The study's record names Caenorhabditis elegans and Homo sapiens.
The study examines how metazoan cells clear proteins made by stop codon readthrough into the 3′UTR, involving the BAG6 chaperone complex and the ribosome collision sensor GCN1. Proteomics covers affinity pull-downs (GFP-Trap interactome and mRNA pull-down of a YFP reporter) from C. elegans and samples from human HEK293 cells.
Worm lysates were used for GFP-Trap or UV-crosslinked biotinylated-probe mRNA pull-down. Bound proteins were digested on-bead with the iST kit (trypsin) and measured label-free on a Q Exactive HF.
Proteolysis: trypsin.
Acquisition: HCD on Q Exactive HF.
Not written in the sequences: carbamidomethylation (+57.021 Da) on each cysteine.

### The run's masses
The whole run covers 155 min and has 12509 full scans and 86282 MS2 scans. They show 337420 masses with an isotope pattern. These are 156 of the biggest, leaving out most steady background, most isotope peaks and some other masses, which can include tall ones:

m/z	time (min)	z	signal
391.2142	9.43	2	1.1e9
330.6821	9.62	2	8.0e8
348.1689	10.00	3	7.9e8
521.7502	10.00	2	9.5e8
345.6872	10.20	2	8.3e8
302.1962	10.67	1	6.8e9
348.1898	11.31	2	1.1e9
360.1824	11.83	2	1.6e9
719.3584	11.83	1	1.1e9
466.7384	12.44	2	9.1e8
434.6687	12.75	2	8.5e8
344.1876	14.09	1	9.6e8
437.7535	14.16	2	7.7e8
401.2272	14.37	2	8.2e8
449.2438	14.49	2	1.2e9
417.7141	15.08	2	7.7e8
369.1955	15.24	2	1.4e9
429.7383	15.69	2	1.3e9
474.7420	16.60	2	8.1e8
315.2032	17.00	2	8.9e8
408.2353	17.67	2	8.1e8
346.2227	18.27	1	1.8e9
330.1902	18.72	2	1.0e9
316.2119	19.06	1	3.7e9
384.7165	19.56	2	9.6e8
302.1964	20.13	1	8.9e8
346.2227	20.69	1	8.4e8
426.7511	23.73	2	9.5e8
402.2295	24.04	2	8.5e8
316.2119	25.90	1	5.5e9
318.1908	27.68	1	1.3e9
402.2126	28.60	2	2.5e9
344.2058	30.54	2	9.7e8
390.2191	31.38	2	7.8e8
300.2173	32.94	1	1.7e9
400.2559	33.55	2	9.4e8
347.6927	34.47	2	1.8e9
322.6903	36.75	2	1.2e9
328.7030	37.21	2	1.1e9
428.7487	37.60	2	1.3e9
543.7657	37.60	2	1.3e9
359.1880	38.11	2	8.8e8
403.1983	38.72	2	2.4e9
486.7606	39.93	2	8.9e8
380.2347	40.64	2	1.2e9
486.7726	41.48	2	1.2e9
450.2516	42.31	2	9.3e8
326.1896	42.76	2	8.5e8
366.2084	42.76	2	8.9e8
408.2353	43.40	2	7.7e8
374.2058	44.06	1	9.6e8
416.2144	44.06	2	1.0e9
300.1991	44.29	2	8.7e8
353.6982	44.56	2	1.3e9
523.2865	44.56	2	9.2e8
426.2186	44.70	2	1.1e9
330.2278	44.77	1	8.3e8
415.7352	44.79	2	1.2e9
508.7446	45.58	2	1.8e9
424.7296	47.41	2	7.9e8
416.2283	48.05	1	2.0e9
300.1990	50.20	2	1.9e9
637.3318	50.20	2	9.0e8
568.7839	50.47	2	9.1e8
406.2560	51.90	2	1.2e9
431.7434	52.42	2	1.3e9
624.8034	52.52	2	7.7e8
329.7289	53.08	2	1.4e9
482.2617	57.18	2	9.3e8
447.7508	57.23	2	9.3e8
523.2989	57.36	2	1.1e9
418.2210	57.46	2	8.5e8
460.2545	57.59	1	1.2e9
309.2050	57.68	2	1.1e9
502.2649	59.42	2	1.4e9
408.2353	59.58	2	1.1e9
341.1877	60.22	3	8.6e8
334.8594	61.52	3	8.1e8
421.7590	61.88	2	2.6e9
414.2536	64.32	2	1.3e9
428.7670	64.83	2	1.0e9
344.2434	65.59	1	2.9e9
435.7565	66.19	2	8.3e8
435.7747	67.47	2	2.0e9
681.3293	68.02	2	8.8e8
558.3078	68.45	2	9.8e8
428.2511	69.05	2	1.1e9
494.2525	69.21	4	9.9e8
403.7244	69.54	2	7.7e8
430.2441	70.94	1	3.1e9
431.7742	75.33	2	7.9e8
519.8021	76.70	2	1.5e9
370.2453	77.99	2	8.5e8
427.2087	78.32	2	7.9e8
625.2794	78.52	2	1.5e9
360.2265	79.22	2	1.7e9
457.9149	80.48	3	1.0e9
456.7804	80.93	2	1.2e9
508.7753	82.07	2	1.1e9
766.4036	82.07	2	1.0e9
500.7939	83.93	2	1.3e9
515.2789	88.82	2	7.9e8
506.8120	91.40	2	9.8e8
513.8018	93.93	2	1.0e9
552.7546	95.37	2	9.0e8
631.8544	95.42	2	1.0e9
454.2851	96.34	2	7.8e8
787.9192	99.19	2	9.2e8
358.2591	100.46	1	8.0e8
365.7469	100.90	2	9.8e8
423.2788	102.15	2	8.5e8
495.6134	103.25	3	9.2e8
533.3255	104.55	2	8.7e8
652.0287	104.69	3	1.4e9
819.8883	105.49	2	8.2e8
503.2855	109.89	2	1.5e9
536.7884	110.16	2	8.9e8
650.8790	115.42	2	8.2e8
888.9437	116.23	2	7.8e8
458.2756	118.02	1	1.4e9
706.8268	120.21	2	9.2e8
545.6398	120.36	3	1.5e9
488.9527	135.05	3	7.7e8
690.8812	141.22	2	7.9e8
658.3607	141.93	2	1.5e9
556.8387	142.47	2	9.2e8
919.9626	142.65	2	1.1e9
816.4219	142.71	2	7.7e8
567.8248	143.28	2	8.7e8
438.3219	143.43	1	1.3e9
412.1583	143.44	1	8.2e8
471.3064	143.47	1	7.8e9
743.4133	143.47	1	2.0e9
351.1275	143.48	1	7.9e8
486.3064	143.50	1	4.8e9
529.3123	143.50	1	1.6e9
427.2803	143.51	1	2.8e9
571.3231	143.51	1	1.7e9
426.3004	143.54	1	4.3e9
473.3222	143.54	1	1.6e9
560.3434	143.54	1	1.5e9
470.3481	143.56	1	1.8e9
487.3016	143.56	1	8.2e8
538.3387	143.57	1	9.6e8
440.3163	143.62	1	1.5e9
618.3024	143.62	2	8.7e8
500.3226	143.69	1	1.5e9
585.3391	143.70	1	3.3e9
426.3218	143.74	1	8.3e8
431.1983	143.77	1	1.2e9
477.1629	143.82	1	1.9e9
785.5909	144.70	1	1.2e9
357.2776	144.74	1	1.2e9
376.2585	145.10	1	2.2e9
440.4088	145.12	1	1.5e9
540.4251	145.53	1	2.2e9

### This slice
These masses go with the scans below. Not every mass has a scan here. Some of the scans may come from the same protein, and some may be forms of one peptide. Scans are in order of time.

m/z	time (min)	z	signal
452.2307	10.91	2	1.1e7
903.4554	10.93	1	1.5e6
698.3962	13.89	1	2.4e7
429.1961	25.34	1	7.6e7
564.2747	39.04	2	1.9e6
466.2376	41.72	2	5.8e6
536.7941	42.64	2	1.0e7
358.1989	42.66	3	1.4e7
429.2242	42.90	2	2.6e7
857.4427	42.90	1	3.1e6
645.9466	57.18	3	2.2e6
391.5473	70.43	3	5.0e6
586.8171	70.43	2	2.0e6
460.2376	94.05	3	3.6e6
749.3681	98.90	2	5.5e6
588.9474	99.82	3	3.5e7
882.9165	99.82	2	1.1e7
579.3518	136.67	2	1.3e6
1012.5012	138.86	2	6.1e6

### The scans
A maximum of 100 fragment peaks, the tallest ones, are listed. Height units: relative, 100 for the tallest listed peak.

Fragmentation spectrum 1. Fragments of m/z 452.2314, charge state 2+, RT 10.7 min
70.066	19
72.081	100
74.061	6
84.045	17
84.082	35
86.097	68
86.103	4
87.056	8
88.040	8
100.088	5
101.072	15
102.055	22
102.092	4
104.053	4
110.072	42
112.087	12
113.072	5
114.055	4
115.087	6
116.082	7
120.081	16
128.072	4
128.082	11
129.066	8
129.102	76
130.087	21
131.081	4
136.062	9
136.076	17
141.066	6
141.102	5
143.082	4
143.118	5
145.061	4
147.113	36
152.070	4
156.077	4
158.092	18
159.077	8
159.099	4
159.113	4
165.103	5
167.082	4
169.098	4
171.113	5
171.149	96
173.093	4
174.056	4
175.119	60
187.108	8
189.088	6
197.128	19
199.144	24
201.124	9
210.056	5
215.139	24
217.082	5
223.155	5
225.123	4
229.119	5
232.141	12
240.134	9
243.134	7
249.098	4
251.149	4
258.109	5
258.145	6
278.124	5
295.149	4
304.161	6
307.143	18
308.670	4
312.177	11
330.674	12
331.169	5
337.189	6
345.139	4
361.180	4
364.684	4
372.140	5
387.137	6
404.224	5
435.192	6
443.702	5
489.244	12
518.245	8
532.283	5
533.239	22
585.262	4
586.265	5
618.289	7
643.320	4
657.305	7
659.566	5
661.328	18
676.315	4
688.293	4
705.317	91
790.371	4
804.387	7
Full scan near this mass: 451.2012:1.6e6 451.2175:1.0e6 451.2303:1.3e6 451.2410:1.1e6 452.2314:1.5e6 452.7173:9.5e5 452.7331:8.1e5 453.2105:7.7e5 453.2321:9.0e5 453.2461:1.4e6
ID: VVSEQEGR [0.99]
What each peak is: 72.08 [V immonium], 84.05 [E-H2O immonium], 101.07 [Q immonium], 102.06 [E immonium], 112.09 [R-NH3 immonium], 158.09 [y1-NH3], 171.15 [a2], 175.12 [y1], 199.14 [b2], 232.14 [y2], 345.14 [internal SEQ], 361.18 [y3], 489.24 [y4], 618.29 [y5], 688.29 [y6-NH3], 705.32 [y6], 804.39 [y7]

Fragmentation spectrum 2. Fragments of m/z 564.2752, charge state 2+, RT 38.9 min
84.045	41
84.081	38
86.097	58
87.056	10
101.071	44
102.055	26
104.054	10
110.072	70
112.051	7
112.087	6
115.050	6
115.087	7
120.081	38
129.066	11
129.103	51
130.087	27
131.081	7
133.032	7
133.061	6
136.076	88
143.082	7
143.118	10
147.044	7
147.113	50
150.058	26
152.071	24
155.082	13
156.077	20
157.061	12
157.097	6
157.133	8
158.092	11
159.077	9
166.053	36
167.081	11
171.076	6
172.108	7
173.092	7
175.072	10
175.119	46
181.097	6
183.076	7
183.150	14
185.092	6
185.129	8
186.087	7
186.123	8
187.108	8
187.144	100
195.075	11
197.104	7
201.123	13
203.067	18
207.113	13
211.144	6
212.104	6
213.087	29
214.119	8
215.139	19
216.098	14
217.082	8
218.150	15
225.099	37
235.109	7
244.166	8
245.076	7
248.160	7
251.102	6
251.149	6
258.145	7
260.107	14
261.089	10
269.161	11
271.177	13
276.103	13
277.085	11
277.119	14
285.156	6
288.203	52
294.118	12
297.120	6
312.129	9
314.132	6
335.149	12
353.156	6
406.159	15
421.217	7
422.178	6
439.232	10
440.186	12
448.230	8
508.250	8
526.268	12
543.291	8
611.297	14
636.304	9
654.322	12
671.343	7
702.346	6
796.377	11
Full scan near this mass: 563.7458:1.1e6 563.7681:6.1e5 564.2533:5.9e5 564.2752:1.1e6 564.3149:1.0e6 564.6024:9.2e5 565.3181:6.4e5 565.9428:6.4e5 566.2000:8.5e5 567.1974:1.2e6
ID: unassigned

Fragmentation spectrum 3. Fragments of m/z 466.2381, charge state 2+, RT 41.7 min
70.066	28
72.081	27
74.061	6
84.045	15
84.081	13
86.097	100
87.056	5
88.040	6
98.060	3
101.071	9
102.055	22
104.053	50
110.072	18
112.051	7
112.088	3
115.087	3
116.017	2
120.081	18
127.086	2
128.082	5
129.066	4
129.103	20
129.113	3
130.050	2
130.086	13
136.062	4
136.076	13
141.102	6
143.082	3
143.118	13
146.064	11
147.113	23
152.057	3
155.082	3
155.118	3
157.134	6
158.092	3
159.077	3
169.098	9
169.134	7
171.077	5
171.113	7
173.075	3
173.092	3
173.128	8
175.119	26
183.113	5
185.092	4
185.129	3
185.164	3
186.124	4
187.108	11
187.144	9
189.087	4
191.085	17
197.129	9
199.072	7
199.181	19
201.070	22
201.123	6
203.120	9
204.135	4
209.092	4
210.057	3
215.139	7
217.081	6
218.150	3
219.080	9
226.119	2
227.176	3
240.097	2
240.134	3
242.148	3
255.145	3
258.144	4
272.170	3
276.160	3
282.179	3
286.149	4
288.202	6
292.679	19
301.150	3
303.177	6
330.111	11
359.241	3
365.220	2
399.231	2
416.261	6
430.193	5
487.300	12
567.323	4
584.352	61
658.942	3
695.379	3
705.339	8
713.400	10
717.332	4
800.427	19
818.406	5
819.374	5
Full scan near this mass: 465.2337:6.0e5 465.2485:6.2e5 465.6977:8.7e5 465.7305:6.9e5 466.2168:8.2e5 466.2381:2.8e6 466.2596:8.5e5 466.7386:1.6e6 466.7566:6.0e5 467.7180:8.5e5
ID: MSEPALQR [0.99]
What each peak is: 70.07 [P immonium], 84.05 [E-H2O immonium], 86.10 [L/I immonium], 101.07 [Q immonium], 102.06 [E immonium], 104.05 [M immonium], 112.09 [R-NH3 immonium], 129.11 [R immonium], 141.10 [internal PA-CO], 157.13 [internal AL-CO], 158.09 [y1-NH3], 169.10 [internal PA], 175.12 [y1], 185.13 [internal AL], 189.09 [internal SE-CO], 191.09 [a2], 199.07 [internal SE-H2O], 201.07 [b2-H2O], 217.08 [internal SE], 219.08 [b2], 242.15 [internal LQ], 282.18 [internal PAL], 286.15 [y2-NH3], 292.68 [y5^2], 303.18 [y2], 330.11 [b3-H2O], 399.23 [y3-NH3], 416.26 [y3], 487.30 [y4], 567.32 [y5-NH3], 584.35 [y5], 695.38 [y6-H2O], 713.40 [y6], 800.43 [y7]

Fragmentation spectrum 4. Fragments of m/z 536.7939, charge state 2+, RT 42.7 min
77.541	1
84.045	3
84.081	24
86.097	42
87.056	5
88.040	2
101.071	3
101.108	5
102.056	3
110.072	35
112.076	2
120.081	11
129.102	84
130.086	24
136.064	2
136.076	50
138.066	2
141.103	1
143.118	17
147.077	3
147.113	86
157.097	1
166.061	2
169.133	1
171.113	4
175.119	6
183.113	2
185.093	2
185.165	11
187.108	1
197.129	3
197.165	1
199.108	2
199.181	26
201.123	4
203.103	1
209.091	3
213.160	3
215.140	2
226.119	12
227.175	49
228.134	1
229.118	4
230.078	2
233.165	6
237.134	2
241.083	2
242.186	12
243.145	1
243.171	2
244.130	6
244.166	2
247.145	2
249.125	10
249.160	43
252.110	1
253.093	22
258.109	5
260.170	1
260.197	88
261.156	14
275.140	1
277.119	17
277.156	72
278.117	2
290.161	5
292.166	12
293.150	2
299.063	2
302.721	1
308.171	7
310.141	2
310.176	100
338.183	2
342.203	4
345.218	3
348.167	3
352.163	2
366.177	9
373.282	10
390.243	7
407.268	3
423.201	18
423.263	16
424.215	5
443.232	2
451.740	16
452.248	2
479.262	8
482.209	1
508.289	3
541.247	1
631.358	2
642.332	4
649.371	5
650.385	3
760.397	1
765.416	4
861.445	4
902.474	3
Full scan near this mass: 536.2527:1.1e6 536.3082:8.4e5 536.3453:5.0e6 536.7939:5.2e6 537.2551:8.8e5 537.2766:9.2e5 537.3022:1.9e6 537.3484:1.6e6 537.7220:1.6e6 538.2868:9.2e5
ID: AVHDILYNK [0.99]
What each peak is: 84.08 [K-NH3 immonium], 86.10 [L/I immonium], 87.06 [N immonium], 88.04 [D immonium], 101.11 [K immonium], 110.07 [H immonium], 129.10 [y1-H2O], 130.09 [y1-NH3], 136.08 [Y immonium], 143.12 [a2], 147.11 [y1], 171.11 [b2], 243.15 [y2-H2O], 244.13 [y2-NH3], 261.16 [y2], 290.16 [b3-H2O], 308.17 [b3], 342.20 [internal DIL], 352.16 [internal VHD], 366.18 [internal HDI], 423.20 [b4], 424.22 [y3], 443.23 [y7-NH3^2], 451.74 [y7^2], 479.26 [internal HDIL], 631.36 [b6-H2O], 649.37 [b6], 650.39 [y5], 765.42 [y6], 902.47 [y7]

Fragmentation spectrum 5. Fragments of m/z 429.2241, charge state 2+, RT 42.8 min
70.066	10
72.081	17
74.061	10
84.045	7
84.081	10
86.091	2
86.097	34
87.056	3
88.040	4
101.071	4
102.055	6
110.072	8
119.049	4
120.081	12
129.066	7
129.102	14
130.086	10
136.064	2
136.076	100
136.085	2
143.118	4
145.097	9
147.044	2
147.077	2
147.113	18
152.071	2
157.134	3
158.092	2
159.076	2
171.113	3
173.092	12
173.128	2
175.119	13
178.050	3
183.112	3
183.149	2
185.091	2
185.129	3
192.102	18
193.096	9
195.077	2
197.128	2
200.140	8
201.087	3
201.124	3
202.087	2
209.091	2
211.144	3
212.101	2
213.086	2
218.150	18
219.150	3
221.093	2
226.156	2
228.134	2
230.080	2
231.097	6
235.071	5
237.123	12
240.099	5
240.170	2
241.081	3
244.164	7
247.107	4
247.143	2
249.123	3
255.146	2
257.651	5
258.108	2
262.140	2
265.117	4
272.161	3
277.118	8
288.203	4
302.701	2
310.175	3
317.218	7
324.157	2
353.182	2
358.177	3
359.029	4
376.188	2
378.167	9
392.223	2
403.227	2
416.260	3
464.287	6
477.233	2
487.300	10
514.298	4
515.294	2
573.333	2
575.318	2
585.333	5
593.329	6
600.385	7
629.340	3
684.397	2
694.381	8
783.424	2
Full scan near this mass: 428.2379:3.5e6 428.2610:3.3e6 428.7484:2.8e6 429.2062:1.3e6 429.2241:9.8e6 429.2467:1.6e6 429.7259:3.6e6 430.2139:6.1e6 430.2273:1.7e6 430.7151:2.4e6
ID: YTEFVAK [0.99]
What each peak is: 72.08 [V immonium], 74.06 [T immonium], 84.05 [E-H2O immonium], 84.08 [K-NH3 immonium], 102.06 [E immonium], 120.08 [F immonium], 129.10 [y1-H2O], 130.09 [y1-NH3], 136.08 [Y immonium], 147.11 [y1], 200.14 [y2-H2O], 201.12 [y2-NH3], 218.15 [y2], 237.12 [a2], 247.11 [b2-H2O], 265.12 [b2], 317.22 [y3], 358.18 [internal EFV-H2O], 376.19 [internal EFV], 378.17 [internal TEF], 464.29 [y4], 477.23 [internal TEFV], 575.32 [y5-H2O], 593.33 [y5], 694.38 [y6]

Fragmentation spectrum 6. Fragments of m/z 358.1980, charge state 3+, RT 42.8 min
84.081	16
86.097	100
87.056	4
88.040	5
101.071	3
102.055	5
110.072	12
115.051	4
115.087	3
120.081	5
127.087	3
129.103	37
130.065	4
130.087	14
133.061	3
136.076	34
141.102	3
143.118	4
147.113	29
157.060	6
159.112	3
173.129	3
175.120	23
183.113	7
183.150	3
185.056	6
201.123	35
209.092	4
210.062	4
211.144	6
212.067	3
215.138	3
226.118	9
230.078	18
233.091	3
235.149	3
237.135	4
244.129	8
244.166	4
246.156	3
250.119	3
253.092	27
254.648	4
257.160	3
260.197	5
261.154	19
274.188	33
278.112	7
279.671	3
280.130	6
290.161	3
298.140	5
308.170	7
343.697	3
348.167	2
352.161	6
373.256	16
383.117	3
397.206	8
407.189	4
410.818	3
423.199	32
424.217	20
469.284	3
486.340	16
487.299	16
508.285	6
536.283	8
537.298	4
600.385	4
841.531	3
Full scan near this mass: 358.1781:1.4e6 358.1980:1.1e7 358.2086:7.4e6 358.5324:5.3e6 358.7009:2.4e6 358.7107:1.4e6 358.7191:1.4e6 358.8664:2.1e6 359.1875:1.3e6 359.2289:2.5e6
Same neutral mass as scan 4, in a different charge state and at about the same time. Recurring here: scan 4's b3, b4, y1, y2 and y3.
ID: AVHDILYNK [0.99]
What each peak is: 84.08 [K-NH3 immonium], 86.10 [L/I immonium], 87.06 [N immonium], 88.04 [D immonium], 110.07 [H immonium], 129.10 [y1-H2O], 130.09 [y1-NH3], 136.08 [Y immonium], 143.12 [a2], 147.11 [y1], 237.14 [internal VH], 244.13 [y2-NH3], 250.12 [internal YN-CO], 253.09 [internal HD], 261.15 [y2], 278.11 [internal YN], 290.16 [b3-H2O], 308.17 [b3], 352.16 [internal VHD], 407.19 [y3-NH3], 423.20 [b4], 424.22 [y3], 508.29 [a5], 536.28 [b5], 537.30 [y4]

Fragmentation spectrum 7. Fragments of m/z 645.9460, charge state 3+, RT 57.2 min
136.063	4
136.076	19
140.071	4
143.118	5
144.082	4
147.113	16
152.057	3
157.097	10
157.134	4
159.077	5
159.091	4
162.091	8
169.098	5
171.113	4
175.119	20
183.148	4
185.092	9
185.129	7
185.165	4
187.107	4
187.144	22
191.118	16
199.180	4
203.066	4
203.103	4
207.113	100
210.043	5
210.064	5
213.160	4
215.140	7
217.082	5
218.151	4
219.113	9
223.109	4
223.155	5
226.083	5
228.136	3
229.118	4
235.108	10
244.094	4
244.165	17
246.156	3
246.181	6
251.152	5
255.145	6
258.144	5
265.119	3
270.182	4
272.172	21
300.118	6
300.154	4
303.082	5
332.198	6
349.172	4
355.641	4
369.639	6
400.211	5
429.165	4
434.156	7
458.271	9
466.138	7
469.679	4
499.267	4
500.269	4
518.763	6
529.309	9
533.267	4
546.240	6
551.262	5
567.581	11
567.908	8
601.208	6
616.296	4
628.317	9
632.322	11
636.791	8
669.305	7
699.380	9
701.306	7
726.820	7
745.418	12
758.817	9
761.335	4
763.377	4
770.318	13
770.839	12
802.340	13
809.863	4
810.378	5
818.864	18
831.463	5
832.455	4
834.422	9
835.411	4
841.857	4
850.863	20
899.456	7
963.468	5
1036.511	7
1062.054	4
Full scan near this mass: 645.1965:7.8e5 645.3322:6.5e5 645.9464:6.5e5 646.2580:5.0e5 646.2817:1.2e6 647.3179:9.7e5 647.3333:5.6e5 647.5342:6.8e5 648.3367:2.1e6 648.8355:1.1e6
ID: SFPSDEGDHEASM(+15.99)ASVPR picked at isotope +1 [0.99]
What each peak is: 175.12 [y1], 207.11 [a2], 235.11 [b2], 255.15 [y2-NH3], 258.14 [internal ASV], 272.17 [y2], 300.12 [internal PSD], 429.17 [internal PSDE], 458.27 [y4], 529.31 [y5], 567.58 [y16^3], 601.21 [internal PSDEGD], 636.79 [y12^2], 669.31 [y13-CH4SO^2], 699.38 [y7-CH4SO], 701.31 [y13^2], 726.82 [y14-CH4SO^2], 758.82 [y14^2], 763.38 [y7], 802.34 [y15^2], 818.86 [y16-CH4SO^2], 834.42 [y8], 841.86 [y16-H2O^2], 850.86 [y16^2], 899.46 [y9-CH4SO], 963.47 [y9], 1036.51 [y10-CH4SO]

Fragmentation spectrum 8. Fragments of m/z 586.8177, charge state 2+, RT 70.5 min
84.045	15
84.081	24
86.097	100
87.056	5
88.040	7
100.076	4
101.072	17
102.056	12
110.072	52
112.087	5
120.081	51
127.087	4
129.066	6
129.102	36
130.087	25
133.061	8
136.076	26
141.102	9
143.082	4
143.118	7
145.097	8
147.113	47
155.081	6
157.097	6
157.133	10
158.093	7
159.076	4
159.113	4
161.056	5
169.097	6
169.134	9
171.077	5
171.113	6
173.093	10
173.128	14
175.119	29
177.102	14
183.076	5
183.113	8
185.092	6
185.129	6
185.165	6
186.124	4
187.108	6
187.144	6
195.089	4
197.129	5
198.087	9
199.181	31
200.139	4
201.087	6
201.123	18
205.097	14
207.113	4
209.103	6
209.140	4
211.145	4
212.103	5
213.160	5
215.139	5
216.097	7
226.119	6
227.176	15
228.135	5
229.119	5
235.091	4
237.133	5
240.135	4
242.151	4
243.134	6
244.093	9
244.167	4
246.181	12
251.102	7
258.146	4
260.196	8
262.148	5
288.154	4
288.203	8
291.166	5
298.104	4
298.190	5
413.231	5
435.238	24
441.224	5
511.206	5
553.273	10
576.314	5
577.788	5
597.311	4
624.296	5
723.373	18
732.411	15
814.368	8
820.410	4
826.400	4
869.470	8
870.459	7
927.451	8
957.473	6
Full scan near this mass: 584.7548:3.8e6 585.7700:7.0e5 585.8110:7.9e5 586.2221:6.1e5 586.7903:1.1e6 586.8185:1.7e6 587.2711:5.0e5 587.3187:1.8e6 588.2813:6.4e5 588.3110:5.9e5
ID: GFVHGVGCIVK [0.99]
What each peak is: 84.08 [K-NH3 immonium], 86.10 [L/I immonium], 110.07 [H immonium], 120.08 [F immonium], 129.10 [y1-H2O], 130.09 [y1-NH3], 147.11 [y1], 177.10 [a2], 205.10 [b2], 246.18 [y2], 413.23 [a4], 435.24 [y8^2], 441.22 [b4], 576.31 [y5], 597.31 [b6], 732.41 [y7], 814.37 [b8], 869.47 [y8], 927.45 [b9]

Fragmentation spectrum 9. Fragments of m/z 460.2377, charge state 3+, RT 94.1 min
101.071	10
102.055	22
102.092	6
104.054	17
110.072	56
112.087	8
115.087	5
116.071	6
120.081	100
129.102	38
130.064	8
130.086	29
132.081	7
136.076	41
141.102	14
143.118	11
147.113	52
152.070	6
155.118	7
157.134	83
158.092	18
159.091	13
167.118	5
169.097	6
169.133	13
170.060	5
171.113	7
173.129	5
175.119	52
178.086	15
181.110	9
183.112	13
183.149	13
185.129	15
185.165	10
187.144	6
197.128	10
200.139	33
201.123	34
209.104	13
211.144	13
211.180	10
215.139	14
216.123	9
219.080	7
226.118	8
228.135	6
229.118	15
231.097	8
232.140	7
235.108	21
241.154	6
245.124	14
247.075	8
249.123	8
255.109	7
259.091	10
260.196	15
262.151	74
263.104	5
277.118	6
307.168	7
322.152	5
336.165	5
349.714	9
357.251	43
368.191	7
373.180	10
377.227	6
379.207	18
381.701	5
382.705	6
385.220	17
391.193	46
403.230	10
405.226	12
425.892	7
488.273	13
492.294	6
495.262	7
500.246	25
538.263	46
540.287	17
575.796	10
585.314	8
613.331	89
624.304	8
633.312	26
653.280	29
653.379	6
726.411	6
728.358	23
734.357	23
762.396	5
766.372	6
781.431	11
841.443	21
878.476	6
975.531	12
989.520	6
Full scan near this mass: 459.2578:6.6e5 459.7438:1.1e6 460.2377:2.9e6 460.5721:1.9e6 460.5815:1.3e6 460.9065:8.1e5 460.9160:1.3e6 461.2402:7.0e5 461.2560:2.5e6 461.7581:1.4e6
ID: IDRLDIDFESR [0.99]
What each peak is: 102.06 [E immonium], 112.09 [R-NH3 immonium], 120.08 [F immonium], 158.09 [y1-NH3], 175.12 [y1], 201.12 [a2], 229.12 [b2], 245.12 [y2-NH3], 262.15 [y2], 307.17 [b5^2], 368.19 [b3-NH3], 373.18 [y3-H2O], 385.22 [b3], 391.19 [y3], 500.25 [internal DRLD], 538.26 [y4], 575.80 [y9^2], 613.33 [b5], 624.30 [y10-H2O^2], 633.31 [y10^2], 726.41 [b6], 766.37 [y6], 841.44 [b7]

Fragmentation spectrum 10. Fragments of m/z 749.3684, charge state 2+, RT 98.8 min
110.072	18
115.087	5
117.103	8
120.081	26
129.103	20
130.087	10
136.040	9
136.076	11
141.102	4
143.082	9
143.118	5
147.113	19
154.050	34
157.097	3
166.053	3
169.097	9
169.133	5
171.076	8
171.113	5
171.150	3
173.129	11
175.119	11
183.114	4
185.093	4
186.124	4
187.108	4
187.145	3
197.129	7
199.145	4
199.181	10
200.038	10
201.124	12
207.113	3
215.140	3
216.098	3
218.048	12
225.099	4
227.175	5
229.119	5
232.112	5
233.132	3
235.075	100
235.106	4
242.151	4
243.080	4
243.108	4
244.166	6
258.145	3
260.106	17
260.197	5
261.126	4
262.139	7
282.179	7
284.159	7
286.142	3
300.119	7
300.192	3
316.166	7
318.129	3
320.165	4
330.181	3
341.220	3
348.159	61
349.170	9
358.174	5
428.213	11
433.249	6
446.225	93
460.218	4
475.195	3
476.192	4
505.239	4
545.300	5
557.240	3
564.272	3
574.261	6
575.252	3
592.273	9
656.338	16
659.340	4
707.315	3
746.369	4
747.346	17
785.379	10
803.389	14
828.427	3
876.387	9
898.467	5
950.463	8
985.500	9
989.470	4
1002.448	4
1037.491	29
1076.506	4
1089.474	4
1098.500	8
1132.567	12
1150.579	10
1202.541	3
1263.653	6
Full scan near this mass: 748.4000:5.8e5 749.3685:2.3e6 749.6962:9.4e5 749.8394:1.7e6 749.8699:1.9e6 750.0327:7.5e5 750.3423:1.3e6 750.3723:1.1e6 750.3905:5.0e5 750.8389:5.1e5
ID: SM(+15.99)LISFGSNVPSDK [0.99]
What each peak is: 120.08 [F immonium], 129.10 [y1-H2O], 130.09 [y1-NH3], 147.11 [y1], 157.10 [internal PS-CO], 169.13 [internal VP-CO], 171.08 [b2-CH4SO], 173.13 [internal IS-CO], 183.11 [internal IS-H2O], 185.09 [internal PS], 197.13 [internal VP], 199.18 [internal LI-CO], 201.12 [internal IS], 207.11 [internal SF-CO], 227.18 [internal LI], 233.13 [internal M(+15.99)L-CO], 235.08 [b2], 235.11 [internal SF], 261.13 [internal M(+15.99)L], 262.14 [y2], 284.16 [b3-CH4SO], 300.12 [internal PSD], 320.17 [a3], 348.16 [b3], 349.17 [y3], 358.17 [internal GSNV], 428.21 [y4-H2O], 446.23 [y4], 545.30 [y5], 659.34 [y6], 746.37 [y7], 785.38 [y8-H2O], 803.39 [y8], 950.46 [y9], 1037.49 [y10], 1132.57 [y11-H2O], 1150.58 [y11], 1263.65 [y12]

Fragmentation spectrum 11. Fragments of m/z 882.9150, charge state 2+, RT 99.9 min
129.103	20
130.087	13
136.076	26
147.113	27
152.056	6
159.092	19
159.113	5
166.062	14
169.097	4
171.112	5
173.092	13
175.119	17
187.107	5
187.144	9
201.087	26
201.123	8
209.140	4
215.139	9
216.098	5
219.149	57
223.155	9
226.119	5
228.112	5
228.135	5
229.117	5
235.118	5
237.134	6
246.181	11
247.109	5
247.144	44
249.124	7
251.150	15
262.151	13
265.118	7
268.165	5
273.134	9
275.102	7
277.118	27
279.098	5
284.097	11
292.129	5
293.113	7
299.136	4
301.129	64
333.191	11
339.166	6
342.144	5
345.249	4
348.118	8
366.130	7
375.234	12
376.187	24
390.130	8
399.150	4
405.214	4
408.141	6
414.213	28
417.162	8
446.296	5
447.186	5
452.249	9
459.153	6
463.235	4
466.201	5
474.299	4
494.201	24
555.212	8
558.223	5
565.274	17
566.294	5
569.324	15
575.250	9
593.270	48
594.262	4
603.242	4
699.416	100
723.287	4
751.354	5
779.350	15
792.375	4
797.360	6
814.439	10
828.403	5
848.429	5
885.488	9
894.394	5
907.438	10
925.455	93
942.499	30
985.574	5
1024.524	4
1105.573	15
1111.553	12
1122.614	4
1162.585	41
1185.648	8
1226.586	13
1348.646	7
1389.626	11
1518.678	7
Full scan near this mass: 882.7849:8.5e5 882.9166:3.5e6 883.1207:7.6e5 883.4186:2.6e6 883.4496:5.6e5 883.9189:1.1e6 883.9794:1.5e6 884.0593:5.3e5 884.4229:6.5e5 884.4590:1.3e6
ID: AETDWGYGADPQVISR [0.99]
What each peak is: 136.08 [Y immonium], 159.09 [W immonium], 173.09 [a2], 175.12 [y1], 201.09 [b2], 262.15 [y2], 292.13 [internal YGA], 375.23 [y3], 399.15 [b4-H2O], 417.16 [b4], 463.24 [y9-NH3^2], 474.30 [y4], 575.25 [a5], 603.24 [b5], 699.42 [y6], 814.44 [y7], 885.49 [y8], 942.50 [y9], 1105.57 [y10], 1162.59 [y11]

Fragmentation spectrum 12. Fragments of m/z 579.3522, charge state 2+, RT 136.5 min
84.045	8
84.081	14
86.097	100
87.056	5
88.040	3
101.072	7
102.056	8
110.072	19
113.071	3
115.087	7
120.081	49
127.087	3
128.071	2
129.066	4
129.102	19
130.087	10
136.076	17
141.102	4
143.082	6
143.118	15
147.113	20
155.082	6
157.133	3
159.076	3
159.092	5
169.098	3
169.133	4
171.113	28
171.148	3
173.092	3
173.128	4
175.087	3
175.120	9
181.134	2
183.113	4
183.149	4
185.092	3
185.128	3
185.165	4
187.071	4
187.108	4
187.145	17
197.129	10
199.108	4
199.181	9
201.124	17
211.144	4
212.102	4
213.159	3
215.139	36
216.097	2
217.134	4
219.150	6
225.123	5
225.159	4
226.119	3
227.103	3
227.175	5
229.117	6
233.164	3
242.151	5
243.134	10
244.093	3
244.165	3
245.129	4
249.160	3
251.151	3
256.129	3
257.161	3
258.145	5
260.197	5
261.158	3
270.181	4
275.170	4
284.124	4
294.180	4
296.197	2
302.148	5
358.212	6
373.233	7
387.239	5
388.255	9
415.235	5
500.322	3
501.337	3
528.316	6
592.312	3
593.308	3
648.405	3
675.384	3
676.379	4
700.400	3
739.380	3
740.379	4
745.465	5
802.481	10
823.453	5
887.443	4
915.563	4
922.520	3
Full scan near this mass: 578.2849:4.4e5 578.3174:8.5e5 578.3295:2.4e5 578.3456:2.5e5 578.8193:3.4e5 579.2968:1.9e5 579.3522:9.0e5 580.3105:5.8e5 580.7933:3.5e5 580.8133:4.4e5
ID: EIIGPFILQK [0.99]
What each peak is: 84.05 [E-H2O immonium], 84.08 [K-NH3 immonium], 86.10 [L/I immonium], 101.07 [Q immonium], 102.06 [a1], 120.08 [F immonium], 129.10 [y1-H2O], 130.09 [y1-NH3], 147.11 [y1], 215.14 [a2], 225.12 [b2-H2O], 243.13 [b2], 257.16 [y2-H2O], 258.15 [y2-NH3], 275.17 [y2], 302.15 [internal GPF], 358.21 [internal PFI], 373.23 [y6^2], 388.26 [y3], 415.24 [internal IGPF], 501.34 [y4], 648.41 [y5], 745.47 [y6], 802.48 [y7], 915.56 [y8]

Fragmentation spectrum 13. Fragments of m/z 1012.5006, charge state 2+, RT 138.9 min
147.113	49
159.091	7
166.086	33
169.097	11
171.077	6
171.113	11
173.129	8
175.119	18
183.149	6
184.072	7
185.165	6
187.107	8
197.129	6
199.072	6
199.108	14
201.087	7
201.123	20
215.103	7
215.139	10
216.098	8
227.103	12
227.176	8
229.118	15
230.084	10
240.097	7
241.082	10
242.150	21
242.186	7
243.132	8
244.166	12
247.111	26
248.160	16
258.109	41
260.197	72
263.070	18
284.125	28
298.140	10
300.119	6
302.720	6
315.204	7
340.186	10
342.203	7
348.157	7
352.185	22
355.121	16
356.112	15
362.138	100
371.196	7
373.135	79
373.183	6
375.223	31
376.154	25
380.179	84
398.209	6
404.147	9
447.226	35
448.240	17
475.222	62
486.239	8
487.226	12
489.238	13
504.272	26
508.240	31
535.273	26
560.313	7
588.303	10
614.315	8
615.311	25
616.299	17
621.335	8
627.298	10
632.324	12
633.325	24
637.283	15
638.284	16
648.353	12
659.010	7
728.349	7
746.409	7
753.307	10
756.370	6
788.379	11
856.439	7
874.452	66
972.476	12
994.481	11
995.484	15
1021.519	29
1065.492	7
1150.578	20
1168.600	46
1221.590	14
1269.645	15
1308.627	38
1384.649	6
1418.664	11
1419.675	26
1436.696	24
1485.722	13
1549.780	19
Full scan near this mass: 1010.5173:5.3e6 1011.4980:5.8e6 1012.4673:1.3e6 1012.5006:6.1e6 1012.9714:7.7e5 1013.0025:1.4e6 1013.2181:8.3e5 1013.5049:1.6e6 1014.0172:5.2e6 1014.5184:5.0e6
ID: VM(+15.99)DLIQSAEFPELSAETK [0.99]
What each peak is: 147.11 [y1], 247.11 [b2], 248.16 [y2], 298.14 [b3-CH4SO], 340.19 [internal PEL], 342.20 [internal DLI], 348.16 [internal AEF], 362.14 [b3], 376.15 [internal M(+15.99)DL], 447.23 [a4], 448.24 [y4], 475.22 [b4], 489.24 [internal M(+15.99)DLI], 535.27 [y5], 560.31 [a5], 588.30 [b5], 627.30 [internal PELSAE], 648.35 [y6], 874.45 [y8], 1021.52 [y9], 1221.59 [y11], 1308.63 [y12], 1418.66 [y13-H2O], 1419.68 [y13-NH3], 1436.70 [y13], 1549.78 [y14]

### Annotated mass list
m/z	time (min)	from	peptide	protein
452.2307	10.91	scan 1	VVSEQEGR	ras-2
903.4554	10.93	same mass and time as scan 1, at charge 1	VVSEQEGR	ras-2
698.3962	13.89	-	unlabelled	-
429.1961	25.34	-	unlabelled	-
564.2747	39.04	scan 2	unlabelled	-
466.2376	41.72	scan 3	MSEPALQR	ran-2
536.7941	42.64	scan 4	AVHDILYNK	ugt-26
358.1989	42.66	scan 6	AVHDILYNK	ugt-26
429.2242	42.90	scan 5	YTEFVAK	ugt-26
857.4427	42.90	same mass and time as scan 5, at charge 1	YTEFVAK	ugt-26
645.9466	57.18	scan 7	SFPSDEGDHEASM(+15.99)ASVPR picked at isotope +1	ras-2
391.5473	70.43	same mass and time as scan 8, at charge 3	GFVHGVGCIVK	K11H3.3
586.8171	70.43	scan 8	GFVHGVGCIVK	K11H3.3
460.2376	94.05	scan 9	IDRLDIDFESR	ran-2
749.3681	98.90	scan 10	SM(+15.99)LISFGSNVPSDK	ugt-26
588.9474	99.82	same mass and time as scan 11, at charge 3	AETDWGYGADPQVISR	ran-2
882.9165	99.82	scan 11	AETDWGYGADPQVISR	ran-2
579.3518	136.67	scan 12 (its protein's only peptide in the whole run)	EIIGPFILQK	ptr-1 (rests on one peptide)
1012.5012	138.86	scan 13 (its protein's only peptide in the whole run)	VM(+15.99)DLIQSAEFPELSAETK	btb-9 (rests on one peptide)

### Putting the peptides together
- Scans 1 and 7: 2 peptides of GTP binding protein (ras-2, G5EGA7). These scans cover residues 139-146 and 181-198 of its 211 residues.
- Scans 3, 9 and 11: 3 peptides of Ran GTPase-activating protein 2 (ran-2, P34342). These scans cover residues 841-851, 872-879 and 920-935 of its 960 residues.
- Scans 4, 5, 6 and 10: 3 peptides of UDP-glucuronosyltransferase (ugt-26, H2KYQ0). These scans cover residues 303-316, 433-441 and 468-474 of its 529 residues.